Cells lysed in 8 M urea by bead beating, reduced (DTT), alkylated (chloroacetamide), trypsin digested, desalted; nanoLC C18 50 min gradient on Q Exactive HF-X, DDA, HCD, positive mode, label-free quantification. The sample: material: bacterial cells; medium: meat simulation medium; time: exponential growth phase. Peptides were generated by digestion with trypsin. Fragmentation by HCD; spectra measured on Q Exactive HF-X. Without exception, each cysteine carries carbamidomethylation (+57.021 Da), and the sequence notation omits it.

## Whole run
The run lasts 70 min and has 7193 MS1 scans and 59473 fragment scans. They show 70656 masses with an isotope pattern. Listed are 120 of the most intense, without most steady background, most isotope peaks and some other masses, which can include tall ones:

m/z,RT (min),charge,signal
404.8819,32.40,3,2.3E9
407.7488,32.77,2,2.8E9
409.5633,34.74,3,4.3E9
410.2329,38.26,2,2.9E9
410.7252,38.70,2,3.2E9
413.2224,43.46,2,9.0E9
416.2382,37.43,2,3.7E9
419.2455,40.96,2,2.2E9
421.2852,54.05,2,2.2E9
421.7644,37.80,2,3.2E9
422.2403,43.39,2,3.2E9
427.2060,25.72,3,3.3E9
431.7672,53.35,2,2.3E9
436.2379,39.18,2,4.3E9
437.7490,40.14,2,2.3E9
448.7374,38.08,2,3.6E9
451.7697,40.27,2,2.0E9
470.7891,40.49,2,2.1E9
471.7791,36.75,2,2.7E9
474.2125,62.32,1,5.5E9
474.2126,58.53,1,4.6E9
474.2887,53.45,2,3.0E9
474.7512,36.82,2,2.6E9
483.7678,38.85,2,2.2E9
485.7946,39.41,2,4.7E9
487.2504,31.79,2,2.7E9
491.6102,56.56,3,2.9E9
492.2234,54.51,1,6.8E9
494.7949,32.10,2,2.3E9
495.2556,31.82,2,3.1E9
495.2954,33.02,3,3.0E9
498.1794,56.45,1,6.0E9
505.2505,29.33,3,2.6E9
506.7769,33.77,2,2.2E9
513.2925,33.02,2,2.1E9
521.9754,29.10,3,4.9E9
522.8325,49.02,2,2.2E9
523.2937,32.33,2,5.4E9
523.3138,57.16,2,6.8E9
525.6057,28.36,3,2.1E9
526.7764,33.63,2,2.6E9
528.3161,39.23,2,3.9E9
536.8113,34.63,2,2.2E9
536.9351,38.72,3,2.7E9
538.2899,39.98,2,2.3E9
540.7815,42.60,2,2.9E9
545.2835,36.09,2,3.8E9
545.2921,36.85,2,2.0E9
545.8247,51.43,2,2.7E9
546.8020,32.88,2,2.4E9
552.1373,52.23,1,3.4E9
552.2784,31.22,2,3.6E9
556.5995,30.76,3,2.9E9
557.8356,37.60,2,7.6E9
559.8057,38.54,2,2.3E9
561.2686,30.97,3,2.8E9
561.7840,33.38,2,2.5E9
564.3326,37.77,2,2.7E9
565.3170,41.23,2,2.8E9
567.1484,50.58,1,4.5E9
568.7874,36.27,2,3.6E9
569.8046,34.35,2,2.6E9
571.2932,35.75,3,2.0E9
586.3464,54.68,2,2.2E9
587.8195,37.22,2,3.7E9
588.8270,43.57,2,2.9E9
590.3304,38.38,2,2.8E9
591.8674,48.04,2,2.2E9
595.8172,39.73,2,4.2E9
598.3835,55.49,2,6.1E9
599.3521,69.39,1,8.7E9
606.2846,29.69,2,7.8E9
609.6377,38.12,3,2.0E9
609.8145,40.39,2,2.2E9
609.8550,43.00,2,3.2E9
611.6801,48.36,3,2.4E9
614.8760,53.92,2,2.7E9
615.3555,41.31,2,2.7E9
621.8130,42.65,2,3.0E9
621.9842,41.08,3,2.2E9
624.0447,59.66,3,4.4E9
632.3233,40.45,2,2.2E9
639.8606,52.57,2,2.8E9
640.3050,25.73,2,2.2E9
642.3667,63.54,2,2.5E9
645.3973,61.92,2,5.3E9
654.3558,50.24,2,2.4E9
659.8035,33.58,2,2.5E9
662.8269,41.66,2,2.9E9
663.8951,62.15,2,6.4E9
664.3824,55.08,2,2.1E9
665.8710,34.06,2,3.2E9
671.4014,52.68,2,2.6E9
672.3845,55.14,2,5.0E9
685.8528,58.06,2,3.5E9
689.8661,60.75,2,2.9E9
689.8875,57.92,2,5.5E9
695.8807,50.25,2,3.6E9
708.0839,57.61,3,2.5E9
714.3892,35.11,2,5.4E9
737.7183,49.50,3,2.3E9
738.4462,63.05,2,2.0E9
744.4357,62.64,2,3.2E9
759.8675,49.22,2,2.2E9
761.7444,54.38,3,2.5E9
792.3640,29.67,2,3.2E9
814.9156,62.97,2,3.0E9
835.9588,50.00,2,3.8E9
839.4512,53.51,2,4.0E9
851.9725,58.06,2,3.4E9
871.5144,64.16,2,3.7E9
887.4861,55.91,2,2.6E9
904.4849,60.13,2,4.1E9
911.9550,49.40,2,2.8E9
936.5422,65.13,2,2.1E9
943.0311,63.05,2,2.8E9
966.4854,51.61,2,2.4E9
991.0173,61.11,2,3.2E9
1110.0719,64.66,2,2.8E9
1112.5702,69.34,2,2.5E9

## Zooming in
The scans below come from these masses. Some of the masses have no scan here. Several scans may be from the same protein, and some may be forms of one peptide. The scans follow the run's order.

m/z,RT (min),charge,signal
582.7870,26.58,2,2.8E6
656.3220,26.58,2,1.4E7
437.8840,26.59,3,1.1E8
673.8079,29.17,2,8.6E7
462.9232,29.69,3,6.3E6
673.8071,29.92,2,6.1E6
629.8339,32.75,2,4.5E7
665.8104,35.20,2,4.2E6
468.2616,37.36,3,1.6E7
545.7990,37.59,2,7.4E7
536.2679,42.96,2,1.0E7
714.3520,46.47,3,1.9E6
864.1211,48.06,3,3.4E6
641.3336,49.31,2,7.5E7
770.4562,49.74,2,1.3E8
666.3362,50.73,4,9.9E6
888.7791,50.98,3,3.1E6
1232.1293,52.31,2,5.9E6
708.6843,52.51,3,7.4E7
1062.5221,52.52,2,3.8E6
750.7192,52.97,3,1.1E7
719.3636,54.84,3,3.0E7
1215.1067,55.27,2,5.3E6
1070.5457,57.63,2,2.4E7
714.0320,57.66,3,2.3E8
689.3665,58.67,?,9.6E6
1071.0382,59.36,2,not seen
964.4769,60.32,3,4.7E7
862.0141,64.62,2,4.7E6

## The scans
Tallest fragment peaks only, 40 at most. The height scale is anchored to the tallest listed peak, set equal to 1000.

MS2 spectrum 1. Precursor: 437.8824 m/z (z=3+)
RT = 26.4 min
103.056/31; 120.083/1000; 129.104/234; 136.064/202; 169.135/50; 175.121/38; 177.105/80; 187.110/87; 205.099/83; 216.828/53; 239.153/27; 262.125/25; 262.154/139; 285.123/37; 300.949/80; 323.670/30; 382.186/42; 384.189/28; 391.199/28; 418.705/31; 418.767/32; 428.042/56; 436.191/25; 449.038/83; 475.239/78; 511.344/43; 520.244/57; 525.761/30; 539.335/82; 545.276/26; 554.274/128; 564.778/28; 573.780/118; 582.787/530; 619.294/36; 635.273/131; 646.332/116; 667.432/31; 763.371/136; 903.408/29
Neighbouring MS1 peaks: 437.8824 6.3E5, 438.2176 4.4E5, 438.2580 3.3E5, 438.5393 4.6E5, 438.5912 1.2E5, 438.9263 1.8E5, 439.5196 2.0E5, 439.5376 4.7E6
Fragment ions:
- 175.121: y1 +R
- 262.154: y2 +S
- 391.199: y3 +E
- 520.244: y4 +E
- 635.273: y5 +D
- 763.371: y6 +K
- 382.186: y6(2+)
- 475.239: y8(2+) +SV
- 525.761: y9(2+) +T
- 554.274: y10(2+) +G
- 582.787: y11(2+) +G
- 205.099: b2 +FG
- 262.125: b3 +G
- 545.276: y10-H2O(2+)
- 573.780: y11-H2O(2+)
- 177.105: a2
- 187.110: internal SV
- 120.083: Imm-F
Putative IDs:
1. FGGTSVKDEESR [99%]
Source protein: Aspartokinase (CKN69_07950, A0A2R7ZZE6)
Apparently also in the isolation window: VRPSVKPICEK (3+, m/z 438.26): y3 436.191, b5 539.335, y5 646.332, b6 667.432

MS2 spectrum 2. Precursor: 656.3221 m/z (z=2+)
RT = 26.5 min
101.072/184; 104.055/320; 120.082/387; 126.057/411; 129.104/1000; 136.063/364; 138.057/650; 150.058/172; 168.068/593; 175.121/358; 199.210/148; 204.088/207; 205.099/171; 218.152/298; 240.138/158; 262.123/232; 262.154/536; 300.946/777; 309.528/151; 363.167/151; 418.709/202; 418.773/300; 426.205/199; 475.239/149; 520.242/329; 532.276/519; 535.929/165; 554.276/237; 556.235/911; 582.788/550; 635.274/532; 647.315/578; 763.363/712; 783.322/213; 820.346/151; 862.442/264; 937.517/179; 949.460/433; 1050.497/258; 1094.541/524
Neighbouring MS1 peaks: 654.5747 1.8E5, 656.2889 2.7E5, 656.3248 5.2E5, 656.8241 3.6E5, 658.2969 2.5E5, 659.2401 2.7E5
Same neutral mass as scan 1, in a different charge state and at about the same time. The peaks in common include that scan's y1, y2, y4, y5, y6, y8(2+), y10(2+) and y11(2+).
Fragment ions:
- 175.121: y1 +R
- 262.154: y2 +S
- 520.242: y4 +EE
- 635.274: y5 +D
- 763.363: y6 +K
- 862.442: y7 +V
- 949.460: y8 +S
- 475.239: y8(2+)
- 1050.497: y9 +T
- 554.276: y10(2+) +G
- 582.788: y11(2+) +G
- 205.099: b2 +FG
- 262.123: b3 +G
- 363.167: b4 +T
- 647.315: parent-H2O(2+)
- 120.082: Imm-F
Putative IDs:
1. FGGTSVKDEESR [99%]
Source protein: Aspartokinase (CKN69_07950, A0A2R7ZZE6)

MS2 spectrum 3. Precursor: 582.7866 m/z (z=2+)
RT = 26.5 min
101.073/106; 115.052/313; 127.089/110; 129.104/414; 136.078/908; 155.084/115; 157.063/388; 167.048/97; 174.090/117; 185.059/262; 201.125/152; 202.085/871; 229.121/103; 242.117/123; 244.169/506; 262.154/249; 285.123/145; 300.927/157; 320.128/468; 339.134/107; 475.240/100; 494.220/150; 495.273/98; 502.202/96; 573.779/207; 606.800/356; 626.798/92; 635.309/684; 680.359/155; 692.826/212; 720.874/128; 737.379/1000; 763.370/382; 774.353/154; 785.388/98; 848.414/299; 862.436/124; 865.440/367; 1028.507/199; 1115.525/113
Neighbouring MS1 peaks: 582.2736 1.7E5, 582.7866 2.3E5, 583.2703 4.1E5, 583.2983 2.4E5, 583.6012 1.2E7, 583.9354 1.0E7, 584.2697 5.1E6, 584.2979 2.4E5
Compared with scan 1, this peptide measures about 147.07 Da lighter. The two peak together, so the shorter may have broken off the longer in the ion source. Shared peaks include scan 1's y2, y6 and y8(2+).
Fragment ions:
- 262.154: y2 +SR
- 763.370: y6
- 862.436: y7 +V
- 475.240: y8(2+) +S
- 115.052: b2 +GG
- 285.123: b4-H2O
- 573.779: parent-H2O(2+)
Putative IDs:
1. GGTSVKDEESR [99%]
Source protein: Aspartokinase (CKN69_07950, A0A2R7ZZE6)

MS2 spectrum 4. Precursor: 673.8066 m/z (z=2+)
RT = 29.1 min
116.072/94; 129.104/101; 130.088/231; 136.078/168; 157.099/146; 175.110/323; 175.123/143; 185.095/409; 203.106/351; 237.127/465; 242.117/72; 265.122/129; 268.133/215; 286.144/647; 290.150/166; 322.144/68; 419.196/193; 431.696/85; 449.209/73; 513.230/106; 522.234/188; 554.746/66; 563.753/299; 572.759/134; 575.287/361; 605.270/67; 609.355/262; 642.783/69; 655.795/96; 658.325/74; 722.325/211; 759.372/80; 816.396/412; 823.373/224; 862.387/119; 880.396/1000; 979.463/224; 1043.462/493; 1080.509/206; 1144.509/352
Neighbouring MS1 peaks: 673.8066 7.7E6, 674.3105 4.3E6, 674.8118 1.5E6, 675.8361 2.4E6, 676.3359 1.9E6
Fragment ions:
- 175.123: y1 +R
- 290.150: y2 +D
- 419.196: y3 +E
- 575.287: y5 +GV
- 722.325: y6 +M(+15.99)
- 823.373: y7 +T
- 880.396: y8 +G
- 1043.462: y9 +Y
- 522.234: y9(2+)
- 1144.509: y10 +T
- 572.759: y10(2+)
- 203.106: b2 +TT
- 658.325: y6-CH4SO
- 759.372: y7-CH4SO
- 816.396: y8-CH4SO
- 862.387: y8-H2O
- 431.696: y8-H2O(2+)
- 979.463: y9-CH4SO
- 513.230: y9-H2O(2+)
- 1080.509: y10-CH4SO
- 563.753: y10-H2O(2+)
- 185.095: b2-H2O
- 286.144: b3-H2O
- 449.209: b4-H2O
- 175.110: a2
- 129.104: internal GV-CO
- 157.099: internal GV
- 237.127: internal TY-CO
- 265.122: internal TY
- 322.144: internal TYG
- 136.078: Imm-Y
Putative IDs:
1. TTTYGTM(+15.99)GVEDR [99%]
Source protein: Large ribosomal subunit assembly factor BipA (typA, A0A2R8A0V0)

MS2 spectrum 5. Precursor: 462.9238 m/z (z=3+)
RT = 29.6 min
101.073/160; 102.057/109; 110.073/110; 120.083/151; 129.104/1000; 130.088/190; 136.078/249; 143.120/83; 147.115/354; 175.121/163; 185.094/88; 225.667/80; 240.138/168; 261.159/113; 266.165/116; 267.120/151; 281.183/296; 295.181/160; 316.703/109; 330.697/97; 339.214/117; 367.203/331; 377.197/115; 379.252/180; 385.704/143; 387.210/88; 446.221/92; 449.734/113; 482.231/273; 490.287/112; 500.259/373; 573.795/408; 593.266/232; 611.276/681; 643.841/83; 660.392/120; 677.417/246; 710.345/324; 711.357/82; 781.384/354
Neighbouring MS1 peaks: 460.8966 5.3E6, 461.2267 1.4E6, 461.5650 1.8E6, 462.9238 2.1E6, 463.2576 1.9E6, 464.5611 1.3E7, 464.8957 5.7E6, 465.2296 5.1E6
Fragment ions:
- 147.115: y1 +K
- 367.203: y3 +GY
- 482.231: y4 +D
- 611.276: y5 +E
- 710.345: y6 +V
- 781.384: y7 +A
- 266.165: b2 +KH
- 379.252: b3 +I
- 677.417: b6 +VQA
- 339.214: b6(2+)
- 129.104: y1-H2O
- 130.088: y1-NH3
- 593.266: y5-H2O
- 446.221: y8-H2O(2+)
- 295.181: b5-NH3(2+)
- 660.392: b6-NH3
- 330.697: b6-NH3(2+)
- 101.073: Imm-Q
- 102.057: Imm-E
- 110.073: Imm-H
- 136.078: Imm-Y
Putative IDs:
1. KHIVQAVEDGYK [99%]
Source protein: Aspartokinase (CKN69_07950, A0A2R7ZZE6)

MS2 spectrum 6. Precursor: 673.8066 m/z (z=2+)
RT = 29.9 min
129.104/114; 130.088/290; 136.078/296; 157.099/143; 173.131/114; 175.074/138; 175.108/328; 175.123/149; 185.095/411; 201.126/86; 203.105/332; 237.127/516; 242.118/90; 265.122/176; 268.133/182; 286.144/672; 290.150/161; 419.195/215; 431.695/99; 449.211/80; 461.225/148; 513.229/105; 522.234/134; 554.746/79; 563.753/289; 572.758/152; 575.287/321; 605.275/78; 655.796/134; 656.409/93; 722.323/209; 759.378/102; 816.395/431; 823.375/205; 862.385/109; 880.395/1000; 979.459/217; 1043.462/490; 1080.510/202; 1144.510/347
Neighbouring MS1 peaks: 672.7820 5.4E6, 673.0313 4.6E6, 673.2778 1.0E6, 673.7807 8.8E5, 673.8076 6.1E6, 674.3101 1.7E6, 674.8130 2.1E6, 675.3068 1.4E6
The same precursor as scan 4. The peaks in common include scan 4's y5, y6, y7, y8, y9, y9(2+), y10 and y10(2+).
Fragment ions:
- 175.123: y1 +R
- 290.150: y2 +D
- 419.195: y3 +E
- 575.287: y5 +GV
- 722.323: y6 +M(+15.99)
- 823.375: y7 +T
- 880.395: y8 +G
- 1043.462: y9 +Y
- 522.234: y9(2+)
- 1144.510: y10 +T
- 572.758: y10(2+)
- 203.105: b2 +TT
- 759.378: y7-CH4SO
- 816.395: y8-CH4SO
- 862.385: y8-H2O
- 431.695: y8-H2O(2+)
- 979.459: y9-CH4SO
- 513.229: y9-H2O(2+)
- 1080.510: y10-CH4SO
- 563.753: y10-H2O(2+)
- 185.095: b2-H2O
- 286.144: b3-H2O
- 449.211: b4-H2O
- 175.108: a2
- 129.104: internal GV-CO
- 157.099: internal GV
- 237.127: internal TY-CO
- 265.122: internal TY
- 136.078: Imm-Y
Putative IDs:
1. TTTYGTM(+15.99)GVEDR [99%]
Source protein: Large ribosomal subunit assembly factor BipA (typA, A0A2R8A0V0)

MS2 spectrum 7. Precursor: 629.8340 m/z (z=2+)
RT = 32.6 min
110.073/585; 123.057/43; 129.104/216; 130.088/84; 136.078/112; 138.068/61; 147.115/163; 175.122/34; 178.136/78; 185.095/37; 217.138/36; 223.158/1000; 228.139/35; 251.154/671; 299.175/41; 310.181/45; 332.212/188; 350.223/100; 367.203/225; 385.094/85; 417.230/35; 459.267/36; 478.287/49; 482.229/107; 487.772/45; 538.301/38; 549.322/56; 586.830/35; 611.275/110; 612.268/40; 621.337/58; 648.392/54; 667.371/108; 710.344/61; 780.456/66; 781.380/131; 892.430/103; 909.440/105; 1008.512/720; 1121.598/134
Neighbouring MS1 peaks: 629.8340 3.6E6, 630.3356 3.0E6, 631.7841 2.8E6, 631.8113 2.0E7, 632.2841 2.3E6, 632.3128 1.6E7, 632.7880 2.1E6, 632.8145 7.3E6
Against scan 5, this peptide measures about 128.10 Da lighter. Shared peaks include that scan's y1, y3, y4, y5, y6 and y7. Moved by the same mass: that scan's b3 to 251.154 (b2 here), b6 to 549.322 (b5 here).
Fragment ions:
- 147.115: y1 +K
- 310.181: y2 +Y
- 367.203: y3 +G
- 482.229: y4 +D
- 611.275: y5 +E
- 710.344: y6 +V
- 781.380: y7 +A
- 909.440: y8 +Q
- 1008.512: y9 +V
- 1121.598: y10 +I
- 251.154: b2 +HI
- 350.223: b3 +V
- 478.287: b4 +Q
- 549.322: b5 +A
- 648.392: b6 +V
- 129.104: y1-H2O
- 130.088: y1-NH3
- 332.212: b3-H2O
- 223.158: a2
- 228.139: internal VQ
- 299.175: internal VQA
- 110.073: Imm-H
- 136.078: Imm-Y
Putative IDs:
1. HIVQAVEDGYK [99%]
Source protein: Aspartokinase (CKN69_07950, A0A2R7ZZE6)

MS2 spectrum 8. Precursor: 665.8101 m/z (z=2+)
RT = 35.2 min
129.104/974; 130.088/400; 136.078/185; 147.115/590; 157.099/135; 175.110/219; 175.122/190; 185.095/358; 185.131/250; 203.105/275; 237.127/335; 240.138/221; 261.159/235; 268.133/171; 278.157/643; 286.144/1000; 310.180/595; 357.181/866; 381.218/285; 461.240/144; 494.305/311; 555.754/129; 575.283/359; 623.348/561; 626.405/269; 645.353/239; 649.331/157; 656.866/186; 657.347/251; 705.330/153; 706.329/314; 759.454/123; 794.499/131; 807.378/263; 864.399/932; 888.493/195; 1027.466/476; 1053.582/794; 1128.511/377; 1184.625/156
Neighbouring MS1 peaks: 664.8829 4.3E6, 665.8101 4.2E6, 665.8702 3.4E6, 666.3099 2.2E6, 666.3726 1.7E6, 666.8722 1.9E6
Compared with scan 4, the neutral mass is about 15.99 Da lighter. Recurring here: scan 4's b2, y1 and y5. Moved by the same mass: that scan's y6 to 706.329, y7 to 807.378, y8 to 864.399, y9 to 1027.466, y10 to 1128.511.
Fragment ions:
- 175.122: y1 +R
- 575.283: y5
- 706.329: y6 +M
- 807.378: y7 +T
- 864.399: y8 +G
- 1027.466: y9 +Y
- 1128.511: y10 +T
- 203.105: b2 +TT
- 555.754: y10-H2O(2+)
- 185.095: b2-H2O
- 286.144: b3-H2O
- 175.110: a2
- 136.078: Imm-Y
Putative IDs:
1. TTTYGTMGVEDR [99%]
Source protein: Large ribosomal subunit assembly factor BipA (typA, A0A2R8A0V0)
Apparently also in the isolation window: RVVISAPASGDMK (2+, m/z 665.87): y1 147.115, y2 278.157, b6 626.405, y7 705.330, b8 794.499, b11 1053.582, b12 1184.625

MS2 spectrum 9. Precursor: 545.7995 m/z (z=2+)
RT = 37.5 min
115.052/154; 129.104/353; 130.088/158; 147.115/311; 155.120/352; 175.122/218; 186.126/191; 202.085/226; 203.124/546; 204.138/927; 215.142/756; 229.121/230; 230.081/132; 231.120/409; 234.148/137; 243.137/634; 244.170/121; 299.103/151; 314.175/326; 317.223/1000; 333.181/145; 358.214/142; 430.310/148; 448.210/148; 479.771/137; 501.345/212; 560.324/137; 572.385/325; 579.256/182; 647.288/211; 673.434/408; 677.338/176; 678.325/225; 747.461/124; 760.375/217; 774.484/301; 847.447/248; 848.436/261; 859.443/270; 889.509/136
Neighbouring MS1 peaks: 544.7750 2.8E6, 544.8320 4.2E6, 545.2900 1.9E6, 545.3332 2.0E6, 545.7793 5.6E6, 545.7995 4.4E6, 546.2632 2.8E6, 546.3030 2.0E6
Fragment ions:
- 147.115: y1 +K
- 204.138: y2 +G
- 317.223: y3 +L
- 430.310: y4 +I
- 501.345: y5 +A
- 572.385: y6 +A
- 673.434: y7 +T
- 774.484: y8 +T
- 889.509: y9 +D
- 115.052: b2 +GG
- 202.085: b3 +S
- 129.104: y1-H2O
- 130.088: y1-NH3
- 186.126: y2-H2O
- 479.771: y10-H2O(2+)
- 299.103: b4-H2O
Putative IDs:
1. GGSDTTAAILGK [85%]
2. GGSDTTAALLGK [15%]
The I/L forms fit the peaks equally well.
Source protein: Aspartokinase (CKN69_07950, A0A2R7ZZE6)

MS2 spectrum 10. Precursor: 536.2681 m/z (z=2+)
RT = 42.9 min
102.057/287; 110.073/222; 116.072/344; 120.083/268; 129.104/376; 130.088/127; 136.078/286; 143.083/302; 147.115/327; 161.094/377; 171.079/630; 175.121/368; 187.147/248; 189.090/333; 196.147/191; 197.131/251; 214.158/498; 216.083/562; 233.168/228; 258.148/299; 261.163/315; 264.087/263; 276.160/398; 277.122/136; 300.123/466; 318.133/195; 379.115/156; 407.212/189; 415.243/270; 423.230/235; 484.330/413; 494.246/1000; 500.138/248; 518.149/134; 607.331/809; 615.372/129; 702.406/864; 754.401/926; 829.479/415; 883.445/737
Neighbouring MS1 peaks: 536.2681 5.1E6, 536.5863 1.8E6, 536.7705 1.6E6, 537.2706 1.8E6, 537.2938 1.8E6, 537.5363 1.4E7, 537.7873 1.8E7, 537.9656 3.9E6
Fragment ions:
- 175.121: y1 +R
- 407.212: y3 +MT
- 494.246: y4 +S
- 607.331: y5 +L
- 754.401: y6 +F
- 883.445: y7 +E
- 189.090: b2 +ST
- 318.133: b3 +E
- 171.079: b2-H2O
- 300.123: b3-H2O
- 161.094: a2
- 233.168: internal FL-CO
- 261.163: internal FL
- 277.122: internal EF
- 102.057: Imm-E
- 120.083: Imm-F
Putative IDs:
1. STEFLSMTR [99%]
Source protein: Large ribosomal subunit assembly factor BipA (typA, A0A2R8A0V0)

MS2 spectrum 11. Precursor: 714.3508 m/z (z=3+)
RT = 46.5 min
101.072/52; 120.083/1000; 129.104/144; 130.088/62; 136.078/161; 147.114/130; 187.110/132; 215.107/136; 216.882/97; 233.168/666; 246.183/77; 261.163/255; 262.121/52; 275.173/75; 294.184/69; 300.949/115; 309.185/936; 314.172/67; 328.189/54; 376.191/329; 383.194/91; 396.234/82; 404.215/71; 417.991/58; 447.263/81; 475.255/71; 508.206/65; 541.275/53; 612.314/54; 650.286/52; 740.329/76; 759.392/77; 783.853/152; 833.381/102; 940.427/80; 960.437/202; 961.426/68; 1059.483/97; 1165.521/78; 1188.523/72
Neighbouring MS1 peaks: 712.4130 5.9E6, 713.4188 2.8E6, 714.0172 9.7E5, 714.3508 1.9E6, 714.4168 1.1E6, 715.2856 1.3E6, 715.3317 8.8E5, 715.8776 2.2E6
Fragment ions:
- 147.114: y1 +K
- 275.173: y3 +GA
- 404.215: y4 +E
- 541.275: y5 +H
- 612.314: y6 +A
- 960.437: y9 +SNM(+15.99)
- 1059.483: y10 +V
- 1188.523: y11 +E
- 740.329: y13(2+) +YQ
- 783.853: y14(2+) +S
- 833.381: y15(2+) +V
- 940.427: y17(2+) +DV
- 261.163: b2 +FL
- 376.191: b3 +D
- 475.255: b4 +V
- 129.104: y1-H2O
- 130.088: y1-NH3
- 650.286: y12-NH3(2+)
- 233.168: a2
- 447.263: a4
- 187.110: internal VS
- 314.172: internal DVV
- 328.189: internal LDV
- 508.206: internal SYQE
- 101.072: Imm-Q
- 120.083: Imm-F
- 136.078: Imm-Y
Putative IDs:
1. FLDVVSYQEVSNM(+15.99)AHEGAK at M+1 [99%]
Source protein: Aspartokinase (CKN69_07950, A0A2R7ZZE6)

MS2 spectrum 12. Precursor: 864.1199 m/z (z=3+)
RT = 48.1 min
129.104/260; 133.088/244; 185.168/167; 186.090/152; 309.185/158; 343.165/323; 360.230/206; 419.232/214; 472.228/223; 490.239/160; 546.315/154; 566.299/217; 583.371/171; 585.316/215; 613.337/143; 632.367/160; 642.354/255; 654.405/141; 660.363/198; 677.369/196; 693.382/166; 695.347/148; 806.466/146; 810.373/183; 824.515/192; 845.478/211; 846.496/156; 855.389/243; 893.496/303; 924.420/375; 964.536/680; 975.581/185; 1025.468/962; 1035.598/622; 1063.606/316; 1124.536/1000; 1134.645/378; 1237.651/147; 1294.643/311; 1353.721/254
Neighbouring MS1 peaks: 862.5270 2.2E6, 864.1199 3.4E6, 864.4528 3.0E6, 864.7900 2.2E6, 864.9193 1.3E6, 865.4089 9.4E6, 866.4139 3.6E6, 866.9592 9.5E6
Fragment ions:
- 419.232: y4
- 566.299: y5 +F
- 695.347: y6 +E
- 810.373: y7 +D
- 924.420: y8 +N
- 1025.468: y9 +T
- 1124.536: y10 +V
- 1294.643: y12 +GI
- 583.371: b6
- 654.405: b7 +A
- 824.515: b9 +GL
- 613.337: b13(2+)
- 1353.721: b15 +AG
- 677.369: b15(2+)
- 129.104: y1-H2O
Putative IDs:
1. KNGVLAAGLTGQDAGIVTNDEFSNAK [90%]
Source protein: Aspartokinase (CKN69_07950, A0A2R7ZZE6)

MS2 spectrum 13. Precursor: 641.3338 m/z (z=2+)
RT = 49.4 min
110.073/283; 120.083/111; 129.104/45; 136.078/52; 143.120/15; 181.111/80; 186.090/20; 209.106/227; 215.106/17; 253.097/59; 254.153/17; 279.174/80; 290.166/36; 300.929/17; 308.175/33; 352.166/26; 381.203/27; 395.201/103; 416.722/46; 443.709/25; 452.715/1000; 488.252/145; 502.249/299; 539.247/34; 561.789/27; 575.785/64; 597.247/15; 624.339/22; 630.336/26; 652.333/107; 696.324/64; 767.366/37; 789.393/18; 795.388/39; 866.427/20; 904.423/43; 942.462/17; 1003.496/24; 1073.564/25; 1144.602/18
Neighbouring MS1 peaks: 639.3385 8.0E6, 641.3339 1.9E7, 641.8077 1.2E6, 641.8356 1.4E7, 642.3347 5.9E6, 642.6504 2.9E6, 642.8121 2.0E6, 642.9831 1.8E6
Fragment ions:
- 279.174: y2 +FL
- 630.336: y5 +HDV
- 1073.564: y9
- 1144.602: y10 +A
- 209.106: b2 +HA
- 308.175: b3 +V
- 539.247: b5 +CA
- 652.333: b6 +L
- 789.393: b7 +H
- 395.201: b7(2+)
- 904.423: b8 +D
- 452.715: b8(2+)
- 1003.496: b9 +V
- 502.249: b9(2+)
- 575.785: b10(2+) +F
- 290.166: b3-H2O
- 443.709: b8-H2O(2+)
- 181.111: a2
- 624.339: a6
- 215.106: internal DV
- 253.097: internal HD
- 352.166: internal HDV
- 110.073: Imm-H
- 120.083: Imm-F
Putative IDs:
1. HAVCALHDVFL [99%]
Source protein: Aspartokinase (CKN69_07950, A0A2R7ZZE6)

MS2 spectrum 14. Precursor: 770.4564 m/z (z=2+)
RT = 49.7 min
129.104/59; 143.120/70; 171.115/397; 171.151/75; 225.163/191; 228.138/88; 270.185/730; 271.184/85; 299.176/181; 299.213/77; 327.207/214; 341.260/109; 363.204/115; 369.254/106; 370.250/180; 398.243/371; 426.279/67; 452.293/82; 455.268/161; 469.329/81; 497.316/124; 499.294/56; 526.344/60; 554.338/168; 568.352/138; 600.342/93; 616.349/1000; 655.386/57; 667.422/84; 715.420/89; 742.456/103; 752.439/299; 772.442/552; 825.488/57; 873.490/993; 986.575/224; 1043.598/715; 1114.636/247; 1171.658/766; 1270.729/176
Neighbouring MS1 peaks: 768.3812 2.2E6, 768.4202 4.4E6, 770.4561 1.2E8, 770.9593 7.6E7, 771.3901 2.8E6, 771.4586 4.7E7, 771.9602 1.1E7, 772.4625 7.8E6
Fragment ions:
- 363.204: y3 +TSR
- 616.349: y6 +PGV
- 715.420: y7 +V
- 772.442: y8 +G
- 873.490: y9 +T
- 986.575: y10 +I
- 1043.598: y11 +G
- 1114.636: y12 +A
- 1171.658: y13 +G
- 1270.729: y14 +V
- 171.115: b2 +VA
- 270.185: b3 +V
- 369.254: b4 +V
- 426.279: b5 +G
- 497.316: b6 +A
- 554.338: b7 +G
- 667.422: b8 +I
- 825.488: b10 +TG
- 143.120: a2
- 341.260: a4
- 526.344: a7
- 228.138: internal VGA
- 299.176: internal GAGI
- 327.207: internal AVVG
Putative IDs:
1. VAVVGAGITGVPGVTSR [99%]
Source protein: Aspartokinase (CKN69_07950, A0A2R7ZZE6)

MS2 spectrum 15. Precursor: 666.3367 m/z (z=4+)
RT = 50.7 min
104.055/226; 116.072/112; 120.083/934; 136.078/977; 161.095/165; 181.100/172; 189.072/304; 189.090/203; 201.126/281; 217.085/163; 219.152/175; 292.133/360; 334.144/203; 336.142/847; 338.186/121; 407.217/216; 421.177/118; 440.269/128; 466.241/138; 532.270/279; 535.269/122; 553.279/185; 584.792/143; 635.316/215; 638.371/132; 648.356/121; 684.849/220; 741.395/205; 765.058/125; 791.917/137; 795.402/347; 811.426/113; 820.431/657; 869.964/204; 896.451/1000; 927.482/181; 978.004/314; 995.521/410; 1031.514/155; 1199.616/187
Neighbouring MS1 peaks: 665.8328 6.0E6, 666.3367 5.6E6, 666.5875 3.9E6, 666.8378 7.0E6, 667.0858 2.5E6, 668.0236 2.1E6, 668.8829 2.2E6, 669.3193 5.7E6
Fragment ions:
- 338.186: y2 +YR
- 532.270: y4 +GH
- 1031.514: y9
- 584.792: y10(2+) +H
- 635.316: y11(2+) +T
- 684.849: y12(2+) +V
- 741.395: y13(2+) +L
- 791.917: y14(2+) +T
- 820.431: y15(2+) +G
- 869.964: y16(2+) +V
- 927.482: y17(2+) +D
- 978.004: y18(2+) +T
- 189.090: b2 +ST
- 811.426: y15-H2O(2+)
- 334.144: b3-H2O
- 161.095: a2
- 421.177: internal YQE
- 136.078: Imm-Y
Putative IDs:
1. STYQEVTDVGTLVTHSANQVGHYR [99%]
Source protein: Aspartokinase (CKN69_07950, A0A2R7ZZE6)

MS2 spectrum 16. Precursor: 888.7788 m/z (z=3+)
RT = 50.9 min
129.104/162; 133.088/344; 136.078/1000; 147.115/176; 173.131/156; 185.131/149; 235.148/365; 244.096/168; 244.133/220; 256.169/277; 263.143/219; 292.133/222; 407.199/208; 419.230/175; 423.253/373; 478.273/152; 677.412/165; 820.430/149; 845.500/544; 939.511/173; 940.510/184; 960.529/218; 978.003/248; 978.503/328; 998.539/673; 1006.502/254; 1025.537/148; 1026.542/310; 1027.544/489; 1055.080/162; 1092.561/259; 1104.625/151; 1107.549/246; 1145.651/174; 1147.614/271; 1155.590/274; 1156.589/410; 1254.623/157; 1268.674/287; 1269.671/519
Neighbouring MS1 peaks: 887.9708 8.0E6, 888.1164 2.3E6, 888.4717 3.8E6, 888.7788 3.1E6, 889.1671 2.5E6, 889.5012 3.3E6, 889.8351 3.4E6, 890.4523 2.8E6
Fragment ions:
- 820.430: y15(2+)
- 978.003: y18(2+) +TDV
- 1027.544: y19(2+) +V
- 136.078: Imm-Y
- 978.503: y18(2+)+i
Putative IDs:
1. STYQEVTDVGTLVTHSANQVGHYR at M+2 [45%]
Source protein: Aspartokinase (CKN69_07950, A0A2R7ZZE6), if the peptide is right

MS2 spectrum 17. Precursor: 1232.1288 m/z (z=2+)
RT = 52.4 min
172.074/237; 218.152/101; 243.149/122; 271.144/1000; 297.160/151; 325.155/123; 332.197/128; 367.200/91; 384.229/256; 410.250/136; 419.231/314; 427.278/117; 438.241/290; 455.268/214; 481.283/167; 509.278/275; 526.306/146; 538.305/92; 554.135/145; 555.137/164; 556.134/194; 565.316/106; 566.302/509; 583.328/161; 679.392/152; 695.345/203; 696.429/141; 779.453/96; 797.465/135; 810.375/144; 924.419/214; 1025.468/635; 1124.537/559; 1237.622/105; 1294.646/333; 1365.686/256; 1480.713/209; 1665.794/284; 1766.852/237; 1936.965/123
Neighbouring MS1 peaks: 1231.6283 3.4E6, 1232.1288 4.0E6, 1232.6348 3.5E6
Fragment ions:
- 218.152: y2 +AK
- 332.197: y3 +N
- 419.231: y4 +S
- 566.302: y5 +F
- 695.345: y6 +E
- 810.375: y7 +D
- 924.419: y8 +N
- 1025.468: y9 +T
- 1124.537: y10 +V
- 1237.622: y11 +I
- 1294.646: y12 +G
- 1365.686: y13 +A
- 1480.713: y14 +D
- 1665.794: y16 +GQ
- 1766.852: y17 +T
- 1936.965: y19 +GL
- 172.074: b2 +NG
- 271.144: b3 +V
- 384.229: b4 +L
- 455.268: b5 +A
- 526.306: b6 +A
- 583.328: b7 +G
- 797.465: b9 +LT
- 367.200: b4-NH3
- 438.241: b5-NH3
- 509.278: b6-NH3
- 565.316: b7-H2O
- 679.392: b8-NH3
- 779.453: b9-H2O
- 243.149: a3
Putative IDs:
1. NGVLAAGLTGQDAGIVTNDEFSNAK at M+1 [99%]
Source protein: Aspartokinase (CKN69_07950, A0A2R7ZZE6)

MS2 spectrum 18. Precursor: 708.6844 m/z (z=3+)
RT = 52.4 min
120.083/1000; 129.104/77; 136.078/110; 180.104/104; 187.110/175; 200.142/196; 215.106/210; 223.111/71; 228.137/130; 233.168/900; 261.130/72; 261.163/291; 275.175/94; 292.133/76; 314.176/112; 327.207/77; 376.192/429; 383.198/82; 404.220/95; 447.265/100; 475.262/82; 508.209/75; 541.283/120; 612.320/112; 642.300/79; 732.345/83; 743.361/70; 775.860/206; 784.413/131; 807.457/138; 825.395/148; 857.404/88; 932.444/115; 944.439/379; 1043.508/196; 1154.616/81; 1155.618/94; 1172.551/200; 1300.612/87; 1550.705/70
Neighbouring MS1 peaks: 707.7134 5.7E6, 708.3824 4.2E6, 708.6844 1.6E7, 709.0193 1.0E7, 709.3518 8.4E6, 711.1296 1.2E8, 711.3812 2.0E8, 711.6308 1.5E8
Fragment ions:
- 275.175: y3 +GAK
- 404.220: y4 +E
- 541.283: y5 +H
- 612.320: y6 +A
- 743.361: y7 +M
- 857.404: y8 +N
- 944.439: y9 +S
- 1043.508: y10 +V
- 1172.551: y11 +E
- 1300.612: y12 +Q
- 732.345: y13(2+) +Y
- 1550.705: y14 +S
- 775.860: y14(2+)
- 825.395: y15(2+) +V
- 932.444: y17(2+) +DV
- 261.163: b2 +FL
- 376.192: b3 +D
- 475.262: b4 +V
- 129.104: y1-H2O
- 200.142: y2-H2O
- 642.300: y12-NH3(2+)
- 233.168: a2
- 447.265: a4
- 187.110: internal VS
- 215.106: internal DV
- 292.133: internal YQ
- 314.176: internal DVV
- 508.209: internal SYQE
- 120.083: Imm-F
- 136.078: Imm-Y
Putative IDs:
1. FLDVVSYQEVSNMAHEGAK [99%]
Source protein: Aspartokinase (CKN69_07950, A0A2R7ZZE6)

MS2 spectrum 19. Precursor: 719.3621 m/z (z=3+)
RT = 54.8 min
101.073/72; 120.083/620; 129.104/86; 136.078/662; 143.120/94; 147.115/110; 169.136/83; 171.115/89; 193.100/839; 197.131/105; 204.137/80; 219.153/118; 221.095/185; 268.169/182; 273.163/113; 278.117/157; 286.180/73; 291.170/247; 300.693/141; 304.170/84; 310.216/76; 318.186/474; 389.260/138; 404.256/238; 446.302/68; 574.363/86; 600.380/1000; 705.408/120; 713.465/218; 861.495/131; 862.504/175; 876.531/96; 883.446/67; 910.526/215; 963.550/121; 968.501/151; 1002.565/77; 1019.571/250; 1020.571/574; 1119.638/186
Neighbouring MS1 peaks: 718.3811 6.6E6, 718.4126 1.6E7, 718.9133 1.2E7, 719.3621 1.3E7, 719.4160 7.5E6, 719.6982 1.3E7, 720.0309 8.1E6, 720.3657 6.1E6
Fragment ions:
- 147.115: y1 +K
- 204.137: y2 +G
- 291.170: y3 +S
- 404.256: y4 +L
- 600.380: y6 +PV
- 300.693: y6(2+)
- 713.465: y7 +L
- 876.531: y8 +Y
- 883.446: y15(2+)
- 968.501: y17(2+) +GI
- 221.095: b2 +GY
- 278.117: b3 +G
- 129.104: y1-H2O
- 273.163: y3-H2O
- 193.100: a2
- 169.136: internal PV-CO
- 197.131: internal PV
- 310.216: internal LPV
- 101.073: Imm-Q
- 120.083: Imm-F
- 136.078: Imm-Y
Putative IDs:
1. GYGIM(+15.99)NHTFDQYLPVLSGK [99%]
Source protein: Large ribosomal subunit assembly factor BipA (typA, A0A2R8A0V0)
Apparently also in the isolation window: IGFVGTGVMGASIVK (2+, m/z 718.41): b2 171.115, b3 318.186, y4 446.302, y6 574.363, y7 705.408, y9 861.495, y11 1019.571

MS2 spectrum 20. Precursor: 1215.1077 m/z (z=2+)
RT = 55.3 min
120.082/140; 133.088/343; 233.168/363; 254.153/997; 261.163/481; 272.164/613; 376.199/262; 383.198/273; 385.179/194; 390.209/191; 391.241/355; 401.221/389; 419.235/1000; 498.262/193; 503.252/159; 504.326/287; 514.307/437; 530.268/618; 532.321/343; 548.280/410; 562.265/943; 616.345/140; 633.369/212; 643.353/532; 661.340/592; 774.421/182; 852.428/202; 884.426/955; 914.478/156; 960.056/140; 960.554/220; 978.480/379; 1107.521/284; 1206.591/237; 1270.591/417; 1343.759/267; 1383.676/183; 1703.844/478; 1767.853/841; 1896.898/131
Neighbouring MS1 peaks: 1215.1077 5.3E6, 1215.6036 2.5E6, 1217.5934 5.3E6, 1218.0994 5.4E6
Fragment ions:
- 376.199: y3 +NSR
- 562.265: y5 +GE
- 661.340: y6 +V
- 774.421: y7 +I
- 978.480: y9 +GM(+15.99)
- 1107.521: y10 +E
- 1270.591: y11 +Y
- 1383.676: y12 +I
- 884.426: y16(2+)
- 1896.898: y17 +E
- 272.164: b3 +GTI
- 419.235: b4 +F
- 532.321: b5 +I
- 914.478: y9-CH4SO
- 1206.591: y11-CH4SO
- 1703.844: y16-CH4SO
- 852.428: y16-CH4SO(2+)
- 254.153: b3-H2O
- 401.221: b4-H2O
- 514.307: b5-H2O
- 643.353: b6-H2O
- 391.241: a4
- 504.326: a5
- 233.168: internal IF-CO
- 261.163: internal IF
- 385.179: internal EPGT
- 390.209: internal FIE
- 498.262: internal PGTEI
- 120.082: Imm-F
Putative IDs:
1. GTIFIEPGTEIYEGM(+15.99)IVGENSR at M+1 [99%]
Source protein: Large ribosomal subunit assembly factor BipA (typA, A0A2R8A0V0)

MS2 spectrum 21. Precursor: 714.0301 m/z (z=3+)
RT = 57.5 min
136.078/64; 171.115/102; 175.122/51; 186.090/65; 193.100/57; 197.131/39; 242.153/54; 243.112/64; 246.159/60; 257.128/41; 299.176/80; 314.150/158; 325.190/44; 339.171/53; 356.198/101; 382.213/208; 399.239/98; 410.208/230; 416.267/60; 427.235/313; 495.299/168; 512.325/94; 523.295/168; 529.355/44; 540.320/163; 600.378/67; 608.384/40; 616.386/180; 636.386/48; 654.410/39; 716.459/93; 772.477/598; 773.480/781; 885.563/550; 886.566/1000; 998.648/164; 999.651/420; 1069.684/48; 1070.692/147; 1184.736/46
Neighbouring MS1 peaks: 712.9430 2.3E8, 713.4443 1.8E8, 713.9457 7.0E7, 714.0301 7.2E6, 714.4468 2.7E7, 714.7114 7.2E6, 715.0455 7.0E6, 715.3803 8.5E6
Fragment ions:
- 600.378: y6
- 193.100: a2
- 136.078: Imm-Y
Putative IDs:
1. GYGIMNHTFDQYLPVLSGK [60%]
Source protein: Large ribosomal subunit assembly factor BipA (typA, A0A2R8A0V0), if the peptide is right

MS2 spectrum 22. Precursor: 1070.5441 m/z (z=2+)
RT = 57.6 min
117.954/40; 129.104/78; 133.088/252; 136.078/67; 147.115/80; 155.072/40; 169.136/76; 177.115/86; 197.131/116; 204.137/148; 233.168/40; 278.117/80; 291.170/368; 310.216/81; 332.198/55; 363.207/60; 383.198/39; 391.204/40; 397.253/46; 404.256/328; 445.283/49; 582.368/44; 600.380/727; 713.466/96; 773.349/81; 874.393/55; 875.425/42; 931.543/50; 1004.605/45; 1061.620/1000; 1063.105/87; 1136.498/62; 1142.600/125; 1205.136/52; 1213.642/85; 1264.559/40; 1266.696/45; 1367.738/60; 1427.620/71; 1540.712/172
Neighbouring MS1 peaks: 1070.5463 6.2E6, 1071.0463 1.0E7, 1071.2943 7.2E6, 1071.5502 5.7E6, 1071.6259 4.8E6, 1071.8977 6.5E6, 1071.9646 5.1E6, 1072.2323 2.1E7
Compared with scan 19, the neutral mass is about 15.99 Da lighter. Shared peaks include scan 19's b3, y1, y2, y3, y4, y6 and y7.
Fragment ions:
- 147.115: y1 +K
- 204.137: y2 +G
- 291.170: y3 +S
- 404.256: y4 +L
- 600.380: y6 +PV
- 713.466: y7 +L
- 1266.696: y11
- 1367.738: y12 +T
- 278.117: b3 +GYG
- 391.204: b4 +I
- 773.349: b7 +MNH
- 874.393: b8 +T
- 1136.498: b10 +FD
- 1264.559: b11 +Q
- 1427.620: b12 +Y
- 1540.712: b13 +L
- 129.104: y1-H2O
- 582.368: y6-H2O
- 363.207: a4
- 169.136: internal PV-CO
- 197.131: internal PV
- 310.216: internal LPV
- 136.078: Imm-Y
Putative IDs:
1. GYGIMNHTFDQYLPVLSGK [99%]
Source protein: Large ribosomal subunit assembly factor BipA (typA, A0A2R8A0V0)

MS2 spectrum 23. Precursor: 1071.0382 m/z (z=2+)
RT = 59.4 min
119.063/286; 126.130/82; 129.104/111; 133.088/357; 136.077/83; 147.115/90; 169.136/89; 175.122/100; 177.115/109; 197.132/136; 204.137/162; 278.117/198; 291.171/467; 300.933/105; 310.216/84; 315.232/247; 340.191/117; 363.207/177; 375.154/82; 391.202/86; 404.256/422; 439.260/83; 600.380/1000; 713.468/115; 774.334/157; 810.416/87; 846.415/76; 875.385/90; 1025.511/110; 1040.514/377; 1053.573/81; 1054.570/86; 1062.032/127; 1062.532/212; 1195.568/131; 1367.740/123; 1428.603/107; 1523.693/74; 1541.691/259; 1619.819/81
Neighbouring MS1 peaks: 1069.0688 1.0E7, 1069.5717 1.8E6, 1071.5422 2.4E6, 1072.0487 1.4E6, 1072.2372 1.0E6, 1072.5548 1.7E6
Relative to scan 22, the neutral mass is about 0.99 Da heavier. The peaks in common include that scan's b4, y1, y2, y3, y4, y6, y7 and y12. Shifted by that mass: that scan's b7 to 774.334, b8 to 875.385, b12 to 1428.603, b13 to 1541.691.
Fragment ions:
- 147.115: y1 +K
- 204.137: y2 +G
- 291.171: y3 +S
- 404.256: y4 +L
- 600.380: y6 +PV
- 713.468: y7 +L
- 1367.740: y12
- 1619.819: y14 +N(+0.98)H
- 810.416: y14(2+)
- 278.117: b3 +GYG
- 391.202: b4 +I
- 774.334: b7 +MN(+0.98)H
- 875.385: b8 +T
- 1428.603: b12
- 1541.691: b13 +L
- 129.104: y1-H2O
- 1523.693: b13-H2O
- 363.207: a4
- 1062.032: parent-H2O(2+)
- 1062.532: parent-NH3(2+)
- 169.136: internal PV-CO
- 197.132: internal PV
- 310.216: internal LPV
- 136.077: Imm-Y
Putative IDs:
1. GYGIMN(+0.98)HTFDQYLPVLSGK [98%]
Source protein: Large ribosomal subunit assembly factor BipA (typA, A0A2R8A0V0)

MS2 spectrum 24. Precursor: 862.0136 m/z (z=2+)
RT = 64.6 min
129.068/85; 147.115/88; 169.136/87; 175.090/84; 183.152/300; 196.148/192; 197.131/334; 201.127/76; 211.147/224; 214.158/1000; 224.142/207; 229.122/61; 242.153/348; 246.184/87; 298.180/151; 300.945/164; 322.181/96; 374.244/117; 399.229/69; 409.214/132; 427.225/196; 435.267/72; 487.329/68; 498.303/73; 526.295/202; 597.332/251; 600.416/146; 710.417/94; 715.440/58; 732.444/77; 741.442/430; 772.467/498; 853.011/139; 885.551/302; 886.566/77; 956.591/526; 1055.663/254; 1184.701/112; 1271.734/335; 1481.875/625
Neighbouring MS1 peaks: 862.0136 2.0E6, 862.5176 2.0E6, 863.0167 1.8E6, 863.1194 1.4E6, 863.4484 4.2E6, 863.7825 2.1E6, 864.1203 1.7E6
Fragment ions:
- 147.115: y1 +K
- 246.184: y2 +V
- 374.244: y3 +Q
- 487.329: y4 +L
- 600.416: y5 +L
- 715.440: y6 +D
- 772.467: y7 +G
- 885.551: y8 +I
- 956.591: y9 +A
- 1055.663: y10 +V
- 1184.701: y11 +E
- 1271.734: y12 +S
- 1481.875: y14 +PL
- 741.442: y14(2+)
- 242.153: b2 +QI
- 224.142: b2-H2O
- 322.181: b3-NH3
- 435.267: b4-NH3
- 214.158: a2
- 853.011: parent-H2O(2+)
- 183.152: internal IP-CO
- 201.127: internal LS
- 211.147: internal IP
- 229.122: internal EV
- 298.180: internal PLS
- 399.229: internal IGDL
- 427.225: internal PLSE
- 526.295: internal PLSEV
- 597.332: internal PLSEVA
Putative IDs:
1. QIPLSEVAIGDLLQVK [99%]
Source protein: P-type Cu(+) transporter (CKN69_10975, A0A7Z8CYA0)

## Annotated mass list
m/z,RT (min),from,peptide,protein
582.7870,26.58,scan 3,GGTSVKDEESR,Aspartokinase (A0A2R7ZZE6)
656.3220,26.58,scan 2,FGGTSVKDEESR,Aspartokinase (A0A2R7ZZE6)
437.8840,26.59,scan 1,FGGTSVKDEESR,Aspartokinase (A0A2R7ZZE6)
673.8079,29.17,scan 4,TTTYGTM(+15.99)GVEDR,typA
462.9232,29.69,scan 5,KHIVQAVEDGYK,Aspartokinase (A0A2R7ZZE6)
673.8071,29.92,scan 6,TTTYGTM(+15.99)GVEDR,typA
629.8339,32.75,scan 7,HIVQAVEDGYK,Aspartokinase (A0A2R7ZZE6)
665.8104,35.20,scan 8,TTTYGTMGVEDR,typA
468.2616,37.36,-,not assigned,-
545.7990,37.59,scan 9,GGSDTTAAILGK,Aspartokinase (A0A2R7ZZE6)
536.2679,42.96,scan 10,STEFLSMTR,typA
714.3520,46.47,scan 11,FLDVVSYQEVSNM(+15.99)AHEGAK at M+1,Aspartokinase (A0A2R7ZZE6)
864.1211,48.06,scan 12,KNGVLAAGLTGQDAGIVTNDEFSNAK,Aspartokinase (A0A2R7ZZE6)
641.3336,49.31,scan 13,HAVCALHDVFL,Aspartokinase (A0A2R7ZZE6)
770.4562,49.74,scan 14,VAVVGAGITGVPGVTSR,Aspartokinase (A0A2R7ZZE6)
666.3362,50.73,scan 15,STYQEVTDVGTLVTHSANQVGHYR,Aspartokinase (A0A2R7ZZE6)
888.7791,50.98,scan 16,STYQEVTDVGTLVTHSANQVGHYR at M+2 (only a guess),"Aspartokinase (A0A2R7ZZE6), if the peptide is right"
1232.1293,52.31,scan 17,NGVLAAGLTGQDAGIVTNDEFSNAK at M+1,Aspartokinase (A0A2R7ZZE6)
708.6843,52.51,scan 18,FLDVVSYQEVSNMAHEGAK,Aspartokinase (A0A2R7ZZE6)
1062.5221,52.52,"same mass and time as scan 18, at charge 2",FLDVVSYQEVSNMAHEGAK,Aspartokinase (A0A2R7ZZE6)
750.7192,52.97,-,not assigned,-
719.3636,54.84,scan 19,GYGIM(+15.99)NHTFDQYLPVLSGK,typA
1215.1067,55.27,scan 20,GTIFIEPGTEIYEGM(+15.99)IVGENSR at M+1,typA
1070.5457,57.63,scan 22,GYGIMNHTFDQYLPVLSGK,typA
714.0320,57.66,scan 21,GYGIMNHTFDQYLPVLSGK (uncertain),"typA, if the peptide is right"
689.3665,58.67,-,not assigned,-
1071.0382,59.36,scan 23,GYGIMN(+0.98)HTFDQYLPVLSGK,typA
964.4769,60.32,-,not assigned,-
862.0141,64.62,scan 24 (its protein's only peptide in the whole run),QIPLSEVAIGDLLQVK,P-type Cu(+) transporter (A0A7Z8CYA0) (rests on one peptide)

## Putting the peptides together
- Scans 1, 2, 3, 5, 7, 9, 11, 12, 13, 14, 15, 17 and 18: 11 peptides of Aspartokinase (CKN69_07950, A0A2R7ZZE6). These scans cover residues 8-19, 24-35, 92-117, 156-167, 196-214, 235-258, 337-353 and 386-396 of its 396 residues. Scan 16 may belong here too.
- Scans 4, 6, 8, 10, 19, 20, 22 and 23: 4 peptides of Large ribosomal subunit assembly factor BipA (typA, A0A2R8A0V0). These scans cover residues 456-483 and 500-533 of its 614 residues. Scan 21 may belong here too.